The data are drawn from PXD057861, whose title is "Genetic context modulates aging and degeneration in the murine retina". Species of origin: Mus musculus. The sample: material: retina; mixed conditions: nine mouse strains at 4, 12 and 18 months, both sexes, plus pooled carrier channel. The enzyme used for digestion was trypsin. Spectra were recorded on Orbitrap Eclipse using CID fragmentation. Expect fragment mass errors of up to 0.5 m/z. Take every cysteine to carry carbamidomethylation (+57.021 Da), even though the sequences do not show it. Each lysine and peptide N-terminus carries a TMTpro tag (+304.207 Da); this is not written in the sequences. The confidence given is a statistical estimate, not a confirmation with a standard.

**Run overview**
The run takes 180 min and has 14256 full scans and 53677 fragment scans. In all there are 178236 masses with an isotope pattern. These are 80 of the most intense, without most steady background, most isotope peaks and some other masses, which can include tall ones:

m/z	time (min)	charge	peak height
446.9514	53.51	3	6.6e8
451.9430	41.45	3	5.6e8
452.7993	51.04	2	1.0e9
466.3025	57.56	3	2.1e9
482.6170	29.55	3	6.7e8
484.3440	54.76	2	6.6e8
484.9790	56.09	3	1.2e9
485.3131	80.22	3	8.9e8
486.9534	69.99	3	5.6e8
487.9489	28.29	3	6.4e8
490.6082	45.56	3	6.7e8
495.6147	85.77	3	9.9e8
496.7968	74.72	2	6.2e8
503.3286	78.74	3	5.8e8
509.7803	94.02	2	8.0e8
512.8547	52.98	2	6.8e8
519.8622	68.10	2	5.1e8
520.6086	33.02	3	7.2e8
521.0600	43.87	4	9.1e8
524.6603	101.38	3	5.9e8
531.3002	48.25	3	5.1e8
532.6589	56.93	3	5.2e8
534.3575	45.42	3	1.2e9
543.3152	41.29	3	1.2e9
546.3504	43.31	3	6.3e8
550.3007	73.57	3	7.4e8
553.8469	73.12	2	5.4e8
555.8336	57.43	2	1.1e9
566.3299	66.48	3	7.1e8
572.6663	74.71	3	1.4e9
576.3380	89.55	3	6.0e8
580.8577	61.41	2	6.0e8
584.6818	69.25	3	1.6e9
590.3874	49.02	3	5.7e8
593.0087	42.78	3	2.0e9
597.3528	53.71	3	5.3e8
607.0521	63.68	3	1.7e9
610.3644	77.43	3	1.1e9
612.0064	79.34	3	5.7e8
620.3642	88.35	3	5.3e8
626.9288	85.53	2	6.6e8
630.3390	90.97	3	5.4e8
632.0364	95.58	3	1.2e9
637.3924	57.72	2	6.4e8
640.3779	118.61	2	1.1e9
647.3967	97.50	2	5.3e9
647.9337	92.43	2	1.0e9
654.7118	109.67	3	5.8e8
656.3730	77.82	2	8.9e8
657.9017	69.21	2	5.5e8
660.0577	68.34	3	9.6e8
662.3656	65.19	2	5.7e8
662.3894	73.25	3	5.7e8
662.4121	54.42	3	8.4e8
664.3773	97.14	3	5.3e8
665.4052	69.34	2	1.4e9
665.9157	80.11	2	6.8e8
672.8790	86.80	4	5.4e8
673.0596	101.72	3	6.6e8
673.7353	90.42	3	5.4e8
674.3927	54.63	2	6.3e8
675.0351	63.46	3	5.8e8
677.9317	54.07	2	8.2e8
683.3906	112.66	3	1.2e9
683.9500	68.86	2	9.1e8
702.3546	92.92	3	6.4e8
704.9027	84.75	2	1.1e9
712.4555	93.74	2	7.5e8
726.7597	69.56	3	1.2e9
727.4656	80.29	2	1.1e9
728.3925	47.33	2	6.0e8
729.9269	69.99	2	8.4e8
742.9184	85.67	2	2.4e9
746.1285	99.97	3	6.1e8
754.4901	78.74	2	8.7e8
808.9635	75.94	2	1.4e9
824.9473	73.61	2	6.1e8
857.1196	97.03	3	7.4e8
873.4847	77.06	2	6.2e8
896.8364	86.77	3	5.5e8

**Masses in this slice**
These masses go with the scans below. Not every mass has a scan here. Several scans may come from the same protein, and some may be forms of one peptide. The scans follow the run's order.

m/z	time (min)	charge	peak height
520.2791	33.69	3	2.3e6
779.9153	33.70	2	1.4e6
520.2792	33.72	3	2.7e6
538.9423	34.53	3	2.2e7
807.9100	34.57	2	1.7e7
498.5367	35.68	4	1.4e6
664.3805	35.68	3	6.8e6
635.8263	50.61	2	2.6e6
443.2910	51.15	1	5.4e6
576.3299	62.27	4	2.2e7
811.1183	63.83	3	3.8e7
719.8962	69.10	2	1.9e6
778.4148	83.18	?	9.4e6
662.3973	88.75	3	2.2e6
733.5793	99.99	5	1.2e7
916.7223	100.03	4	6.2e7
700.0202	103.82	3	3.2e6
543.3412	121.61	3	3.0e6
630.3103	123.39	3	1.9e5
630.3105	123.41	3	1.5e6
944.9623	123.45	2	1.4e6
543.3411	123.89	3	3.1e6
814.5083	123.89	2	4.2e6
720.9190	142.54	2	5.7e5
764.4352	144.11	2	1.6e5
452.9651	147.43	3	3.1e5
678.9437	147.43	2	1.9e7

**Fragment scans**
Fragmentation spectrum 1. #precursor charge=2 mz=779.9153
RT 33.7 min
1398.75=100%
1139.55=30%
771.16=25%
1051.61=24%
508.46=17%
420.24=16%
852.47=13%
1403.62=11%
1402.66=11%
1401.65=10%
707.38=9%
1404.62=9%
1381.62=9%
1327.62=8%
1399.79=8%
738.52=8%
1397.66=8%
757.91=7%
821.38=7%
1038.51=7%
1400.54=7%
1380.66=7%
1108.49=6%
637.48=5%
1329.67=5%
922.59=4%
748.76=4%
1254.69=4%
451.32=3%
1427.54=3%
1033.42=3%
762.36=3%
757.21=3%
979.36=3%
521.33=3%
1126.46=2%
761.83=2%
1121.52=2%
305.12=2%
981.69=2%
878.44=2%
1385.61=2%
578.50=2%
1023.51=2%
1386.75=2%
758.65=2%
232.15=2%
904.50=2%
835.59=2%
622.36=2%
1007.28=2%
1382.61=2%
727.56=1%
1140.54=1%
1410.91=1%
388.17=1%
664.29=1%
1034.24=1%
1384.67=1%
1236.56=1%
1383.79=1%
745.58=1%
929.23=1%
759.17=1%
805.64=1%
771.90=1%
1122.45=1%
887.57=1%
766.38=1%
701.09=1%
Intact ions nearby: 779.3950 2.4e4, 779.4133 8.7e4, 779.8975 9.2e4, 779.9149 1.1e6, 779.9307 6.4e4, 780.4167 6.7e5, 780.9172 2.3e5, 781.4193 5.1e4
Interpretation: DTGENTEGK (prob. 0.99)
Source protein: S-arrestin (Sag, P20443)
Ion assignments: b1 420.24, y1 451.32, y2 508.46, b2 521.33, y3 637.48, b4 707.38, y4 738.52, p-H2O 2+ 771.16, b5 821.38, y5 852.47, b6 922.59, b7-H2O 1033.42, b7-H2O isotope 1034.24, y7 1038.51, b7 1051.61, b8 1108.49, y8-H2O 1121.52, y8-H2O isotope 1122.45, y8 1139.55, y8 isotope 1140.54

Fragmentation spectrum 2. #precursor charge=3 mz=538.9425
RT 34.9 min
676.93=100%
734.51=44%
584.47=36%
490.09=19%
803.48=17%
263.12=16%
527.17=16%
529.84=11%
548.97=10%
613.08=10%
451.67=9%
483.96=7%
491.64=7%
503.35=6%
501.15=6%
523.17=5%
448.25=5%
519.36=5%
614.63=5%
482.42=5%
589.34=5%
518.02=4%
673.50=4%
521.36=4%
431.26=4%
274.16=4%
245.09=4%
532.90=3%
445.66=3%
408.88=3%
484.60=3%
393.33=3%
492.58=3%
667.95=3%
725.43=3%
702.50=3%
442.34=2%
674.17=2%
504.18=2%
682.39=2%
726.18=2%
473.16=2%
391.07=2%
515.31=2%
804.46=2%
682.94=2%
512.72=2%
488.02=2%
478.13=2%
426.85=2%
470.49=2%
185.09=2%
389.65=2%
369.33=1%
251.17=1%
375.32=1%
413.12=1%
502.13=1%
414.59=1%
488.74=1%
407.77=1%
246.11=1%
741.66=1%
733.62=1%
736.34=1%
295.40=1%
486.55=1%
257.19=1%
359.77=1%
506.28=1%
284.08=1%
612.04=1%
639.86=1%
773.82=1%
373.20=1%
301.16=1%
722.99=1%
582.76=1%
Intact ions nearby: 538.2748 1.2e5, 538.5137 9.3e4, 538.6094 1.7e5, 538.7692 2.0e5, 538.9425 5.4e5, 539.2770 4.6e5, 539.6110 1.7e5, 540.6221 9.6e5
Interpretation: KDEDAGQDE (prob. 0.99)
Source protein: S-arrestin (Sag, P20443)
Ion assignments: y2-H2O 245.09, y2 263.12, y4 448.25, y5 519.36, b4 2+ 548.97, b5 2+ 584.47, b6 2+ 613.08, b7 2+ 676.93, b8 2+ 734.51

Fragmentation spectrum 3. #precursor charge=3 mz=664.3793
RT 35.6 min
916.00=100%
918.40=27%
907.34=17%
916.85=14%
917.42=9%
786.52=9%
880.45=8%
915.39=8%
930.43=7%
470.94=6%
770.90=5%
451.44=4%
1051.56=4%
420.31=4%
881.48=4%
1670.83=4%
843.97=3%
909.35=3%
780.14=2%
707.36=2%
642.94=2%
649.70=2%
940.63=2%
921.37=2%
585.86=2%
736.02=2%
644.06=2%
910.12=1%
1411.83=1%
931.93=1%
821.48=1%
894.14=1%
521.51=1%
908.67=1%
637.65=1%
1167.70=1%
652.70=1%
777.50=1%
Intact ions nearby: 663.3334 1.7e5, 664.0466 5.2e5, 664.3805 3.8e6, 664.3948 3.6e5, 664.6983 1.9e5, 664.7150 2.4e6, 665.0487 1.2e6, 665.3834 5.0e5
Against scan 1, the neutral mass is about 432.30 Da heavier. Shared peaks include that scan's b1, b4, b5, b7 and y1.
Interpretation: DTGENTEGKK (prob. 0.90)
Source protein: S-arrestin (Sag, P20443)
Ion assignments: b1 420.31, y1 451.44, y3 2+ 470.94, y6 2+ 642.94, b4 707.36, b9 2+ 770.90, y9 2+ 786.52, b5 821.48, b7 1051.56

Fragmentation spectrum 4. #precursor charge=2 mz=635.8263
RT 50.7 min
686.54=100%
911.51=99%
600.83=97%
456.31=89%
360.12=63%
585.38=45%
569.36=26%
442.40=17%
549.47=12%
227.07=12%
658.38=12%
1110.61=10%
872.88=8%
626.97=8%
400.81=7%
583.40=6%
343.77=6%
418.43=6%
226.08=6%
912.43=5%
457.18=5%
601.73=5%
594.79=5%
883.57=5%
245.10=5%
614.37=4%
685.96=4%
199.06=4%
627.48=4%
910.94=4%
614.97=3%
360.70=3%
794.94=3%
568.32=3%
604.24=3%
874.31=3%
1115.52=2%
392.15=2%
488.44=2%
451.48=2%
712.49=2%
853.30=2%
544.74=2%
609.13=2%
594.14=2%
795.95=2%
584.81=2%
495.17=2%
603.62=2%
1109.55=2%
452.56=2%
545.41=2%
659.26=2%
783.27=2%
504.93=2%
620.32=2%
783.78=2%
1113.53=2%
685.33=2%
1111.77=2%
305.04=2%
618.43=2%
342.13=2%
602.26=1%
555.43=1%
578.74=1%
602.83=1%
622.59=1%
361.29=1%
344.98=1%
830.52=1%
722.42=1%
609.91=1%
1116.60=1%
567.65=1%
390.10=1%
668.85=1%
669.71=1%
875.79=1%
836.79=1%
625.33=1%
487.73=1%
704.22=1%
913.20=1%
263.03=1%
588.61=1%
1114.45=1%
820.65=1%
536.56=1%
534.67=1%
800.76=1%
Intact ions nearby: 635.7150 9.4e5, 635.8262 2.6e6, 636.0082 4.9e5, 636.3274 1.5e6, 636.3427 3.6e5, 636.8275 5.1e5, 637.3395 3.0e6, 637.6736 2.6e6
Interpretation: LMHPQPED (prob. 0.99)
Source protein: S-arrestin (Sag, P20443)
Ion assignments: y2-H2O 245.10, y3 360.12, b1 418.43, b5 2+ 456.31, y4 488.44, b2 549.47, y5-NH3 568.32, b7 2+ 569.36, y5 585.38, p-H2O 2+ 626.97, a3 658.38, b3 686.54, b5 911.51, b5 isotope 912.43

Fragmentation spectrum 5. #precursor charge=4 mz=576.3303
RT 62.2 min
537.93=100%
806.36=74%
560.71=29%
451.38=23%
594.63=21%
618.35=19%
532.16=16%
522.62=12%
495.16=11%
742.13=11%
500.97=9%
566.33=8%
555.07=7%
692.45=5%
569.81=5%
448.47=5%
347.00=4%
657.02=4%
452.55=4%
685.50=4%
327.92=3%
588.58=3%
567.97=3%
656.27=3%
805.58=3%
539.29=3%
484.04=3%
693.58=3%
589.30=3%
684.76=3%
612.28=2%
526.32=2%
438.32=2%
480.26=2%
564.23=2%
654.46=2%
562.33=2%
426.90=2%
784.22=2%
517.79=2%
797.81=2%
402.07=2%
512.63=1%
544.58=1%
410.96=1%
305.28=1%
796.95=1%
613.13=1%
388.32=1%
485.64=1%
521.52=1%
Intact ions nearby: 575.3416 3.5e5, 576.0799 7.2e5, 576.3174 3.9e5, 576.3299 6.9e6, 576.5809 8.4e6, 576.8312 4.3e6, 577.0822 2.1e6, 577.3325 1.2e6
Interpretation: IVHIQAGQCGNQIGAK (prob. 0.50); IVHLQAGQCGNQIGAK (prob. 0.50)
Source protein: Tubulin beta-5 chain (Tubb5, P99024) (or a close relative)
Ion assignments (first sequence): b3 2+ 327.92, b5 2+ 448.47, y1 451.38, y1 isotope 452.55, b6 2+ 484.04, y2 522.62, y4 692.45, y4 isotope 693.58, b11 2+ 742.13, b12 2+ 806.36

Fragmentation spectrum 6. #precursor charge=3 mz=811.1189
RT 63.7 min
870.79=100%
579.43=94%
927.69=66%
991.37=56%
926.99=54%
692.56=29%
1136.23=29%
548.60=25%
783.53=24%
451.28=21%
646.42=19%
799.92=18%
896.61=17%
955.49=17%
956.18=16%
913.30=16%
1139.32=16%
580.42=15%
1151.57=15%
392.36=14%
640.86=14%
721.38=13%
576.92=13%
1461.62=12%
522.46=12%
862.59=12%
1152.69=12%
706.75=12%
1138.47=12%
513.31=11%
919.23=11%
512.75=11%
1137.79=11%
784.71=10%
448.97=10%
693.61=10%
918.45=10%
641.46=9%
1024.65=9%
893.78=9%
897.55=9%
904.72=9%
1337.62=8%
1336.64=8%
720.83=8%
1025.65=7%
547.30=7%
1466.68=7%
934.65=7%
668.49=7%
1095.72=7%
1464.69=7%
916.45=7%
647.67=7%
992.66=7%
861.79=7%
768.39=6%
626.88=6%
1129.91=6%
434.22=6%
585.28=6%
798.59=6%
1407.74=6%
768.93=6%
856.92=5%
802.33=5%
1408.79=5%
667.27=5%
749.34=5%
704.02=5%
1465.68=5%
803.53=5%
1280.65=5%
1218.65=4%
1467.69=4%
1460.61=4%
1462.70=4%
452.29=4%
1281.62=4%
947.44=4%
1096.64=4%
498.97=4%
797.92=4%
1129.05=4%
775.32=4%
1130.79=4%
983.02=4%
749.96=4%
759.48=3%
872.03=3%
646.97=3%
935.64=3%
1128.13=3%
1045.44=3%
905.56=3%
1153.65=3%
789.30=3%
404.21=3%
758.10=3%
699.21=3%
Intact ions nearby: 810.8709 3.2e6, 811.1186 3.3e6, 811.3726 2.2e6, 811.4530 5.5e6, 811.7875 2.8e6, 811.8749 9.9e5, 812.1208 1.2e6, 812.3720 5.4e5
Interpretation: EIVHIQAGQCGNQIGAK (prob. 0.50); EIVHLQAGQCGNQIGAK (prob. 0.50)
Source protein: Tubulin beta-5 chain (Tubb5, P99024) (or a close relative)
Ion assignments (first sequence): b4 2+ 392.36, b1 434.22, b5 2+ 448.97, y1 451.28, y1 isotope 452.29, b6 2+ 512.75, y2 522.46, b2 547.30, b7 2+ 548.60, y3 579.43, y3 isotope 580.42, b3 646.42, y4 692.56, y4 isotope 693.61, b10 2+ 721.38, b4 783.53, b4 isotope 784.71, b13 2+ 870.79, y14 2+ 893.78, b5 896.61, b5 isotope 897.55, b14 2+ 926.99, y6 934.65, y6 isotope 935.64, b15 2+ 955.49, b16 2+ or y7 991.37, b6 1024.65, b6 isotope 1025.65, b7 1095.72, b7 isotope 1096.64, y8 1151.57, b9 1280.65, b9 isotope 1281.62, y10 1336.64, y11 1407.74, y11 isotope 1408.79

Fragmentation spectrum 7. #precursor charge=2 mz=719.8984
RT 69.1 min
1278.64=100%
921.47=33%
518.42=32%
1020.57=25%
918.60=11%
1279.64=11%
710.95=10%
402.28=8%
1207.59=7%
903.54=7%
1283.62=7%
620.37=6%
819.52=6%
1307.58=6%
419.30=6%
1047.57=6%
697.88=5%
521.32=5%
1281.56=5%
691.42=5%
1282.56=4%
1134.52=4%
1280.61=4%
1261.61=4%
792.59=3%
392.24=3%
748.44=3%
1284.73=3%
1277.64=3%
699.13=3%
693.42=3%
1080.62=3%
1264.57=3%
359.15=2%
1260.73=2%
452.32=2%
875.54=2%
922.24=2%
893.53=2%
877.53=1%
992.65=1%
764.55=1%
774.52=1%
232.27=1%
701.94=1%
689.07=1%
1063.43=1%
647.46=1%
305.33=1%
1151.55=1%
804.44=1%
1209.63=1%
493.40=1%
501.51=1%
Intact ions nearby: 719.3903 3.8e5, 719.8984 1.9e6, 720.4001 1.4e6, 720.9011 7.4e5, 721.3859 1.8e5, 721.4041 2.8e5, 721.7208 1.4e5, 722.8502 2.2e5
Interpretation: SEVATEVPFR (prob. 0.99)
Source protein: S-arrestin (Sag, P20443)
Ion assignments: b1 392.24, y3-NH3 402.28, y3 419.30, y4 518.42, b2 521.32, b3 620.37, b4 691.42, p-H2O 2+ 710.95, y6 748.44, b5 792.59, y7 819.52, b6-H2O 903.54, y8 918.60, b6 921.47, b7 1020.57, y9 1047.57, b9 1264.57

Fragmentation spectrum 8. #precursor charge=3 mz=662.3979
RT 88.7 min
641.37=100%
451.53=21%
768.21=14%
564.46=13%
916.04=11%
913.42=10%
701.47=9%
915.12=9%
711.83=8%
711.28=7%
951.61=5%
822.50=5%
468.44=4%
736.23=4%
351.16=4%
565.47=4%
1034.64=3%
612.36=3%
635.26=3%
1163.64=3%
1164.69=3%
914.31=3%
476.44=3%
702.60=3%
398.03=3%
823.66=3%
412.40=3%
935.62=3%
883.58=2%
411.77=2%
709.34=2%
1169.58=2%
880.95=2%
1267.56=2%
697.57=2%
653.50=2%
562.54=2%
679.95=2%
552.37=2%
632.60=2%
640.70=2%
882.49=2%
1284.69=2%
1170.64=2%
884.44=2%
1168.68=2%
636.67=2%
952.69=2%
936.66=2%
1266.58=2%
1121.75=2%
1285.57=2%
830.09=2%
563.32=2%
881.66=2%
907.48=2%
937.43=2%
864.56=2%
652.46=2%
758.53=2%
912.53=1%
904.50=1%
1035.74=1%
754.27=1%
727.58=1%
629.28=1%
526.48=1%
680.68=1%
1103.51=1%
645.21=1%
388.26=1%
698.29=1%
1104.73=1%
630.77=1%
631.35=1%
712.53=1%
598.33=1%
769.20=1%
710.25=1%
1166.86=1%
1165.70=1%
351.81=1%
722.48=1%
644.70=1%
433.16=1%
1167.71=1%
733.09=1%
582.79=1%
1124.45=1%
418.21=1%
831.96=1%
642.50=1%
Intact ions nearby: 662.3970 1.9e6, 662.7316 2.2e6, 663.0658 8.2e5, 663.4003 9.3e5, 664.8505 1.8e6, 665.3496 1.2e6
Interpretation: TVM[Oxidation]GILVSYHIK (prob. 0.99)
Source protein: S-arrestin (Sag, P20443)
Ion assignments: y1 451.53, b6 2+ 468.44, y5 2+ 476.44, b8-H2O 2+ 552.37, y2 564.46, y2 isotope 565.47, y3 701.47, y3 isotope 702.60, b4 709.34, b4 isotope 710.25, b11 2+ 768.21, b5 822.50, b5 isotope 823.66, b6 935.62, b6 isotope 936.66, y5 951.61, y5 isotope 952.69, b7 1034.64, b7 isotope 1035.74, y7 1163.64

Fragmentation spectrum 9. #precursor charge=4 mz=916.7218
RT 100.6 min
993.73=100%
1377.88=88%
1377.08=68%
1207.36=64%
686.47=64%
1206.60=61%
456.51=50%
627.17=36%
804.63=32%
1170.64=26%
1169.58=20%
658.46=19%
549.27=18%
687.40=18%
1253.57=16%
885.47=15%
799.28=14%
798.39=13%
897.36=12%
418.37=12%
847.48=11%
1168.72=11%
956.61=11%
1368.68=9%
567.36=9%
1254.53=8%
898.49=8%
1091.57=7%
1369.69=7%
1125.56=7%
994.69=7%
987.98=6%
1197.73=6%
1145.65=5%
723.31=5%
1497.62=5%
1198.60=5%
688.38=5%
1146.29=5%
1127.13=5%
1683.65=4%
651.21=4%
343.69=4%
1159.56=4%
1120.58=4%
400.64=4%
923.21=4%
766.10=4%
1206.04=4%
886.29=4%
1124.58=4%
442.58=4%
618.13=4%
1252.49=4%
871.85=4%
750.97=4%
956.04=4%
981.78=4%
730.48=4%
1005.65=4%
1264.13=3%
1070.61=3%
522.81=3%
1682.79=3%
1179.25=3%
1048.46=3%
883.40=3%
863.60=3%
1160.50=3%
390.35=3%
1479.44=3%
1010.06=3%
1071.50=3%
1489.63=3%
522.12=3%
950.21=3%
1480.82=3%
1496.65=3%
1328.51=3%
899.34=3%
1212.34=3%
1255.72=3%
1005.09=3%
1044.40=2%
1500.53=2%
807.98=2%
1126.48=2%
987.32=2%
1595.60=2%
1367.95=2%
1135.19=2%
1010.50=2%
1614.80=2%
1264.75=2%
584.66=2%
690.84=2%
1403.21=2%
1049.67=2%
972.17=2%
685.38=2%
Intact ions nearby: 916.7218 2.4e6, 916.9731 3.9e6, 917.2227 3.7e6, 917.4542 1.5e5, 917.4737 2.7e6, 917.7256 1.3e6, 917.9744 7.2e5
Compared with scan 4, this peptide measures about 2393.22 Da heavier. Shared peaks include that scan's b1, b2, b3 and b5 2+.
Interpretation: LMHPQPEDPAKESVQDENLVFEEFAR (prob. 0.99)
Source protein: S-arrestin (Sag, P20443)
Ion assignments: a1 390.35, b1 418.37, b5 2+ 456.51, b2 549.27, b8 2+ 627.17, y5 651.21, a3 658.46, b3 686.47, b3 isotope 687.40, y6 798.39, b16 3+ 804.63, b17 3+ 847.48, b18 3+ 885.47, y7 897.36, y7 isotope 898.49, b20 3+ 956.61, y23 3+ 993.73, y8 1010.50, b7-NH3 1120.58, y9 1124.58, y18 2+ or b16 2+ 1206.60, y10 1253.57, y10 isotope 1254.53, y19 2+ 1264.13, y11 1368.68, y11 isotope 1369.69, y21 2+ 1377.08, y12 1496.65, y14 1682.79

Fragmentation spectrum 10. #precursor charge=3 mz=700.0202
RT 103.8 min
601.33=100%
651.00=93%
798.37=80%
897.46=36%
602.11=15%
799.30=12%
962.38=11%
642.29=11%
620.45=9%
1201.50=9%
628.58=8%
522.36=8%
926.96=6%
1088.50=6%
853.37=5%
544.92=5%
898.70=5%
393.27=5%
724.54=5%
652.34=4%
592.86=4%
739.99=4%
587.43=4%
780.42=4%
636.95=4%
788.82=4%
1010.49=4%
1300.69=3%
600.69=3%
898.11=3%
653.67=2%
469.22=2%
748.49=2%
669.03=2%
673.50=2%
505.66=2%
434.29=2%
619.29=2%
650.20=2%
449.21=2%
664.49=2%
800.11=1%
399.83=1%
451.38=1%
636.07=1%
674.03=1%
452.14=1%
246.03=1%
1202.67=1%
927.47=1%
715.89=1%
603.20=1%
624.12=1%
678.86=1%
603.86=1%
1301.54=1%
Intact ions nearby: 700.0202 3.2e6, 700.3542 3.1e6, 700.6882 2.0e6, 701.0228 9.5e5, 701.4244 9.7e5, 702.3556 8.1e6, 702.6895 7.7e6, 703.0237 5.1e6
Compared with scan 9, this peptide measures about 1565.82 Da lighter. Shared peaks include scan 9's y6, y7 and y8.
Interpretation: ESVQD[Dehydrated]ENLVFEEFAR (prob. 0.60); ESVQDE[Dehydrated]NLVFEEFAR (prob. 0.25)
Source protein: S-arrestin (Sag, P20443)
Ion assignments (first sequence): y3 393.27, y4 522.36, b7 2+ 544.92, b8 2+ 601.33, b3 620.45, b9-H2O 2+ or b9-NH3 2+ 642.29, b9 2+ 651.00, b10 2+ 724.54, y12 2+ 739.99, b4 748.49, b11 2+ 788.82, y6 798.37, y6 isotope 799.30, b12 2+ 853.37, y7 897.46, b13 2+ 926.96, b14 2+ 962.38, y8 1010.49, b7 1088.50, b8 1201.50, b8 isotope 1202.67, b9 1300.69, b9 isotope 1301.54

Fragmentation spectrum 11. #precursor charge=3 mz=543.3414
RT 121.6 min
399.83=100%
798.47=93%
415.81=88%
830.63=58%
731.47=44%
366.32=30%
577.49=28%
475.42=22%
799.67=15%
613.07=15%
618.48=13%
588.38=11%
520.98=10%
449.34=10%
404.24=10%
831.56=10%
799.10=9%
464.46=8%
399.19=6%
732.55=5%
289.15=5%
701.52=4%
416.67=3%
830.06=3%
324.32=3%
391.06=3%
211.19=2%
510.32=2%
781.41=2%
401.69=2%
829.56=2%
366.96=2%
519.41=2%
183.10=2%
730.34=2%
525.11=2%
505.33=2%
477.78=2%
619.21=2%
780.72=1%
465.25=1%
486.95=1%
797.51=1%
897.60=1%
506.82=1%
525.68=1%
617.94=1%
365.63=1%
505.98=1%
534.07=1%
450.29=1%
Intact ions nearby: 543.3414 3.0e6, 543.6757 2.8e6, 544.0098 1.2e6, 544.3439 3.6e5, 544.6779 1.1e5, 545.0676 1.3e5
Interpretation: TLVLVPLLAN[Deamidated]NR (prob. 0.80); TLVLVPLLANN[Deamidated]R (prob. 0.20)
Source protein: S-arrestin (Sag, P20443)
Ion assignments (first sequence): y2 289.15, b4 2+ 366.32, y7 2+ 399.83, y3 404.24, b5 2+ 415.81, y8 2+ 449.34, b6 2+ 464.46, y4 475.42, b2 519.41, b7 2+ 520.98, b8 2+ 577.49, y5 588.38, b9 2+ 613.07, b3 618.48, y6 701.52, b4 731.47, b4 isotope 732.55, y7-NH3 781.41, y7 798.47, b5 830.63, b5 isotope 831.56, y8 897.60

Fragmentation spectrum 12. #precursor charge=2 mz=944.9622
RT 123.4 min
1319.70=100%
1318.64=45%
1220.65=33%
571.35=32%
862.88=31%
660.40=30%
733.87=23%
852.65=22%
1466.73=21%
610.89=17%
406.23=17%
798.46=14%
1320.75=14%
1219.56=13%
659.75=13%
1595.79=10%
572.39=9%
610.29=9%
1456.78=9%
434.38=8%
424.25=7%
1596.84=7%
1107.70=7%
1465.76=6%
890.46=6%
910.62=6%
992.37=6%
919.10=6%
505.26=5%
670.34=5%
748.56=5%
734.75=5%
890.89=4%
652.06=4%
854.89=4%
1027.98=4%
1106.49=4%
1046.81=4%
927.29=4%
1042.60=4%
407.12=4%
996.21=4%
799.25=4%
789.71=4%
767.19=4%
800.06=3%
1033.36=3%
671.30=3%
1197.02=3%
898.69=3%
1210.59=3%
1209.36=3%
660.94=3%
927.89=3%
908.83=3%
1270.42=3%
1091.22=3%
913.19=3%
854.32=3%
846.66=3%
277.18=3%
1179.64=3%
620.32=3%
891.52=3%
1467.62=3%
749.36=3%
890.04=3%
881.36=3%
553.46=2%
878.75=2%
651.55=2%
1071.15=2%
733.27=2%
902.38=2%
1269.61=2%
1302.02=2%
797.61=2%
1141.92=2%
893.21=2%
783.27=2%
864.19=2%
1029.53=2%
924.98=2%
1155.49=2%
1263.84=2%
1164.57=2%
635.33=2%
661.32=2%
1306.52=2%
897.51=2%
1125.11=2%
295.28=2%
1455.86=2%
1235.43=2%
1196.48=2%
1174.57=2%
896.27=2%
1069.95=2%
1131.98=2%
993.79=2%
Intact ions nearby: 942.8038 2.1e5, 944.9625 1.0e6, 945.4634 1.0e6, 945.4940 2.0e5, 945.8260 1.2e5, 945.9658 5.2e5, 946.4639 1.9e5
Interpretation: ESVQDENLVFEEF (prob. 0.99)
Source protein: S-arrestin (Sag, P20443)
Ion assignments: y2-H2O 277.18, y2 295.28, a1 or y3-H2O 406.23, y3 424.25, b1 434.38, y4 571.35, y4 isotope 572.39, b3 620.32, y5 670.34, b4 748.56, b4 isotope 749.36, b6 992.37, b7 1106.49, b8 1219.56, y10 1269.61, b9 1318.64, b10 1465.76

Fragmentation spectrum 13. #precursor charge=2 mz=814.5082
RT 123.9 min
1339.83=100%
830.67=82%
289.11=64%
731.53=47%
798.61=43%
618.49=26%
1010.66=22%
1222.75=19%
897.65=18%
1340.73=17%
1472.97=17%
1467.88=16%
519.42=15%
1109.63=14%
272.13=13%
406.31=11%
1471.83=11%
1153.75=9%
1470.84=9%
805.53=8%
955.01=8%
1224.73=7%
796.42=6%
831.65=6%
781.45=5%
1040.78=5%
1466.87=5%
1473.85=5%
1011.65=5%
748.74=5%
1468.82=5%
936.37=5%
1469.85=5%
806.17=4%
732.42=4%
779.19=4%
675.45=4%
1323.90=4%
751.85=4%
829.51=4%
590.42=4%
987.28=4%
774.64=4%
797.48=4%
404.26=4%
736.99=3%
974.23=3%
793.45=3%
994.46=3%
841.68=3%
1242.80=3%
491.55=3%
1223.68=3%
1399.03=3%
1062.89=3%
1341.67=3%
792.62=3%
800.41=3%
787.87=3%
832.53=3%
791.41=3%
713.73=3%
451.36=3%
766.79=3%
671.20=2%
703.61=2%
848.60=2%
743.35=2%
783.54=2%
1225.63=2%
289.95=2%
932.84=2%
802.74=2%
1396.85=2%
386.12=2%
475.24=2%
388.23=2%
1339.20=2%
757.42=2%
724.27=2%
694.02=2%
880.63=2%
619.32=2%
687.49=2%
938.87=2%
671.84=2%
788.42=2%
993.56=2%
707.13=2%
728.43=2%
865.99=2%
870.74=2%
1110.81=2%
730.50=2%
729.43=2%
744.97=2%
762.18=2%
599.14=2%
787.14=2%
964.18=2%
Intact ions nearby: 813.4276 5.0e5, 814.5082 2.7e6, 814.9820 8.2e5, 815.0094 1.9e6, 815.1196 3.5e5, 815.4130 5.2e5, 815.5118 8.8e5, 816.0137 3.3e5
Interpretation: TLVLVPLLAN[Deamidated]NR (prob. 0.99)
Source protein: S-arrestin (Sag, P20443)
Ion assignments: y2-NH3 272.13, y2 289.11, y3 404.26, b1 406.31, y4 475.24, b2 519.42, a3 590.42, b3 618.49, b3 isotope 619.32, a4 703.61, b4 731.53, b4 isotope 732.42, y7-NH3 781.45, y7 798.61, a5 802.74, p-H2O 2+ 805.53, b5 830.67, b5 isotope 831.65, y8 897.65, y9 1010.66, y9 isotope 1011.65, b7 1040.78, y10 1109.63, y10 isotope 1110.81, b8 1153.75, y11 1222.75, y11 isotope 1223.68, b9 1224.73, b9 isotope 1225.63, b10 1339.83, b10 isotope 1340.73

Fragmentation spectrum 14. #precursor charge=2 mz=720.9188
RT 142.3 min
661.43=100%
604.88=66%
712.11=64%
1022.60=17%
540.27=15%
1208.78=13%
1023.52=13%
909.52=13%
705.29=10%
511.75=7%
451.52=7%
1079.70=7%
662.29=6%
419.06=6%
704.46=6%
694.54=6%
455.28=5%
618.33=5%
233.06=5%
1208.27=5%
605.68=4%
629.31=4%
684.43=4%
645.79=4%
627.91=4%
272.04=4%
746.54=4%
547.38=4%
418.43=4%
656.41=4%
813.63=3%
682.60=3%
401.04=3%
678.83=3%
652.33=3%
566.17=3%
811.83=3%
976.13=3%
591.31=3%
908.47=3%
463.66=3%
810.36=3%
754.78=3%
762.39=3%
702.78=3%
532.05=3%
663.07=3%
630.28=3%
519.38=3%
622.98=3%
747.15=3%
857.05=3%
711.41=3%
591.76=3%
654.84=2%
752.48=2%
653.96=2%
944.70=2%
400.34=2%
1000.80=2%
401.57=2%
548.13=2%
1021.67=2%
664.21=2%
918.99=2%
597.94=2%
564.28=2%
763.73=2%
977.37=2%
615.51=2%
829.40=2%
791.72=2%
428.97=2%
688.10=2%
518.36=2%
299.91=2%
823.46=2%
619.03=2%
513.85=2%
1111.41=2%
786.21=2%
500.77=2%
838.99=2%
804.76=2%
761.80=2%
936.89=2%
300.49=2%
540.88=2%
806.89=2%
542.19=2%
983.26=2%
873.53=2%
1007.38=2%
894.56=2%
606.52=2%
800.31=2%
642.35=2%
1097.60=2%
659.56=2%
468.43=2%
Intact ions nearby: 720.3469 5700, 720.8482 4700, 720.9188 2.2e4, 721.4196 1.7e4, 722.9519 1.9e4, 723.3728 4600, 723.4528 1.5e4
Interpretation: LTVSGFLGELT (prob. 0.99)
Source protein: S-arrestin (Sag, P20443)
Ion assignments: y2 233.06, y4 419.06, b2 519.38, b3 618.33, b4 705.29, p-H2O 2+ 712.11, b5 762.39, b6 909.52, b7 1022.60, b8 1079.70, b9 1208.78

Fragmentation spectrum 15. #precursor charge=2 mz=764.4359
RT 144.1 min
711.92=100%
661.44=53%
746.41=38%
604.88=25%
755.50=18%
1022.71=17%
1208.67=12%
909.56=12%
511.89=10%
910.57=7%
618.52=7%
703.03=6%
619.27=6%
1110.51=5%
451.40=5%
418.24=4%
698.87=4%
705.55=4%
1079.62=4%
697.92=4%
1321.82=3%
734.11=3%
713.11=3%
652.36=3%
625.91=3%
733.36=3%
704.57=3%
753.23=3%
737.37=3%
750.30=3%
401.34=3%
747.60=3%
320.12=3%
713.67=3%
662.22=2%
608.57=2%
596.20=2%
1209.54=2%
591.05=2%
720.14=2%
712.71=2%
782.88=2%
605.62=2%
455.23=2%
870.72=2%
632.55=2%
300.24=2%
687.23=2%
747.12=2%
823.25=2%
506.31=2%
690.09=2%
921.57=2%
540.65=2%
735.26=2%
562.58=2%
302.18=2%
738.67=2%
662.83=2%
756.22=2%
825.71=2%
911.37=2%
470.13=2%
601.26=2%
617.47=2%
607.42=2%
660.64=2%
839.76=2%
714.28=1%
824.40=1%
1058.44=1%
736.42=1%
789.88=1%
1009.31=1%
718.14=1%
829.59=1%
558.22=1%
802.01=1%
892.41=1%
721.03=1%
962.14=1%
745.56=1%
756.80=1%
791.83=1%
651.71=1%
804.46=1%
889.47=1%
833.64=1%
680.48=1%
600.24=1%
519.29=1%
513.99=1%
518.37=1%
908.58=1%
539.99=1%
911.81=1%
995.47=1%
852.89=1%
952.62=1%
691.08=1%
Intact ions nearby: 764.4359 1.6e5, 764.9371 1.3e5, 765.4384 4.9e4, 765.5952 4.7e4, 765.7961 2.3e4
Against scan 14, the neutral mass is about 87.03 Da heavier. The peaks in common include that scan's b3, b4, b6, b7, b8 and b9. Shifted by that mass: scan 14's y2 to 320.12 (y3 here).
Interpretation: LTVSGFLGELTS (prob. 0.99)
Source protein: S-arrestin (Sag, P20443)
Ion assignments: y3 320.12, b1 418.24, b3 618.52, b4 705.55, p-H2O 2+ 755.50, b6 909.56, b7 1022.71, b8 1079.62, y11 1110.51, b9 1208.67, b9 isotope 1209.54, b10 1321.82

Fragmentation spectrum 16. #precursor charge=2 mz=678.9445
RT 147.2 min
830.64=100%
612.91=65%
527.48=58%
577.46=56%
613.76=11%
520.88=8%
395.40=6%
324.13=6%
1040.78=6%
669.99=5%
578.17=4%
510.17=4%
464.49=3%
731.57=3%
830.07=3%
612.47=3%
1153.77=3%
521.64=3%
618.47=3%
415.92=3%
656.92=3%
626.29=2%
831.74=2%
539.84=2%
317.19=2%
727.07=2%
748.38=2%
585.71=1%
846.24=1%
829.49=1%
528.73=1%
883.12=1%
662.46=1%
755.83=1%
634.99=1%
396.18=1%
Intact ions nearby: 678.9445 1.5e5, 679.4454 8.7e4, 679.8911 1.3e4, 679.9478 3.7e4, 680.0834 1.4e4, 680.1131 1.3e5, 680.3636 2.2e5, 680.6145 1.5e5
Compared with scan 13, this peptide measures about 271.13 Da lighter. The peaks in common include that scan's b3, b4, b5, b7 and b8. Shifted by that mass: scan 13's y7 to 527.48 (y5 here), y8 to 626.29 (y6 here).
Interpretation: TLVLVPLLAN (prob. 0.99)
Source protein: S-arrestin (Sag, P20443)
Ion assignments: y3 317.19, y5 527.48, b3 618.47, y6 626.29, p-H2O 2+ 669.99, b4 731.57, b5 830.64, b5 isotope 831.74, b7 1040.78, b8 1153.77

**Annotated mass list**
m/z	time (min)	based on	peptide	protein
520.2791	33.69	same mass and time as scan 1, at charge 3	DTGENTEGK	Sag
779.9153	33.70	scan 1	DTGENTEGK	Sag
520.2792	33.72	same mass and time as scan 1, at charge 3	DTGENTEGK	Sag
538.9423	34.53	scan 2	KDEDAGQDE	Sag
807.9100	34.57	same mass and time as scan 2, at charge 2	KDEDAGQDE	Sag
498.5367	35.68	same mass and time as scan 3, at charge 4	DTGENTEGKK	Sag
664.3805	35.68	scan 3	DTGENTEGKK	Sag
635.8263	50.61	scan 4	LMHPQPED	Sag
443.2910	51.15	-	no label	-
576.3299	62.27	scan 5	IVHIQAGQCGNQIGAK (I or L uncertain)	Tubb5 (or a close relative)
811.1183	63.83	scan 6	EIVHIQAGQCGNQIGAK (I or L uncertain)	Tubb5 (or a close relative)
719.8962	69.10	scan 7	SEVATEVPFR	Sag
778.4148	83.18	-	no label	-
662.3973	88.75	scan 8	TVM[Oxidation]GILVSYHIK	Sag
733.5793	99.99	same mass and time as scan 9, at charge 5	LMHPQPEDPAKESVQDENLVFEEFAR	Sag
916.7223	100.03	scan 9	LMHPQPEDPAKESVQDENLVFEEFAR	Sag
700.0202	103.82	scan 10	ESVQD[Dehydrated]ENLVFEEFAR (site uncertain)	Sag
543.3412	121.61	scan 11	TLVLVPLLAN[Deamidated]NR (site uncertain)	Sag
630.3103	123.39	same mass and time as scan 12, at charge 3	ESVQDENLVFEEF	Sag
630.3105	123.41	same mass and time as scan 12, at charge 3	ESVQDENLVFEEF	Sag
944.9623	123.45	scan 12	ESVQDENLVFEEF	Sag
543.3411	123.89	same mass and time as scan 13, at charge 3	TLVLVPLLAN[Deamidated]NR	Sag
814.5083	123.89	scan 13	TLVLVPLLAN[Deamidated]NR	Sag
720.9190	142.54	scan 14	LTVSGFLGELT	Sag
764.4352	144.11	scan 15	LTVSGFLGELTS	Sag
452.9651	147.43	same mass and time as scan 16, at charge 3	TLVLVPLLAN	Sag
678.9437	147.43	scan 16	TLVLVPLLAN	Sag

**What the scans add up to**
- Scans 1, 2, 3, 4, 7, 8, 9, 10, 11, 12, 13, 14, 15 and 16: 13 peptides of S-arrestin (Sag, P20443). These scans cover residues 278-289, 320-331, 334-381 and 386-403 of its 403 residues.
- Scans 5 and 6: 2 peptides of Tubulin beta-5 chain (Tubb5, P99024). These scans cover residues 3-19 of its 444 residues. Each could also come from a close relative.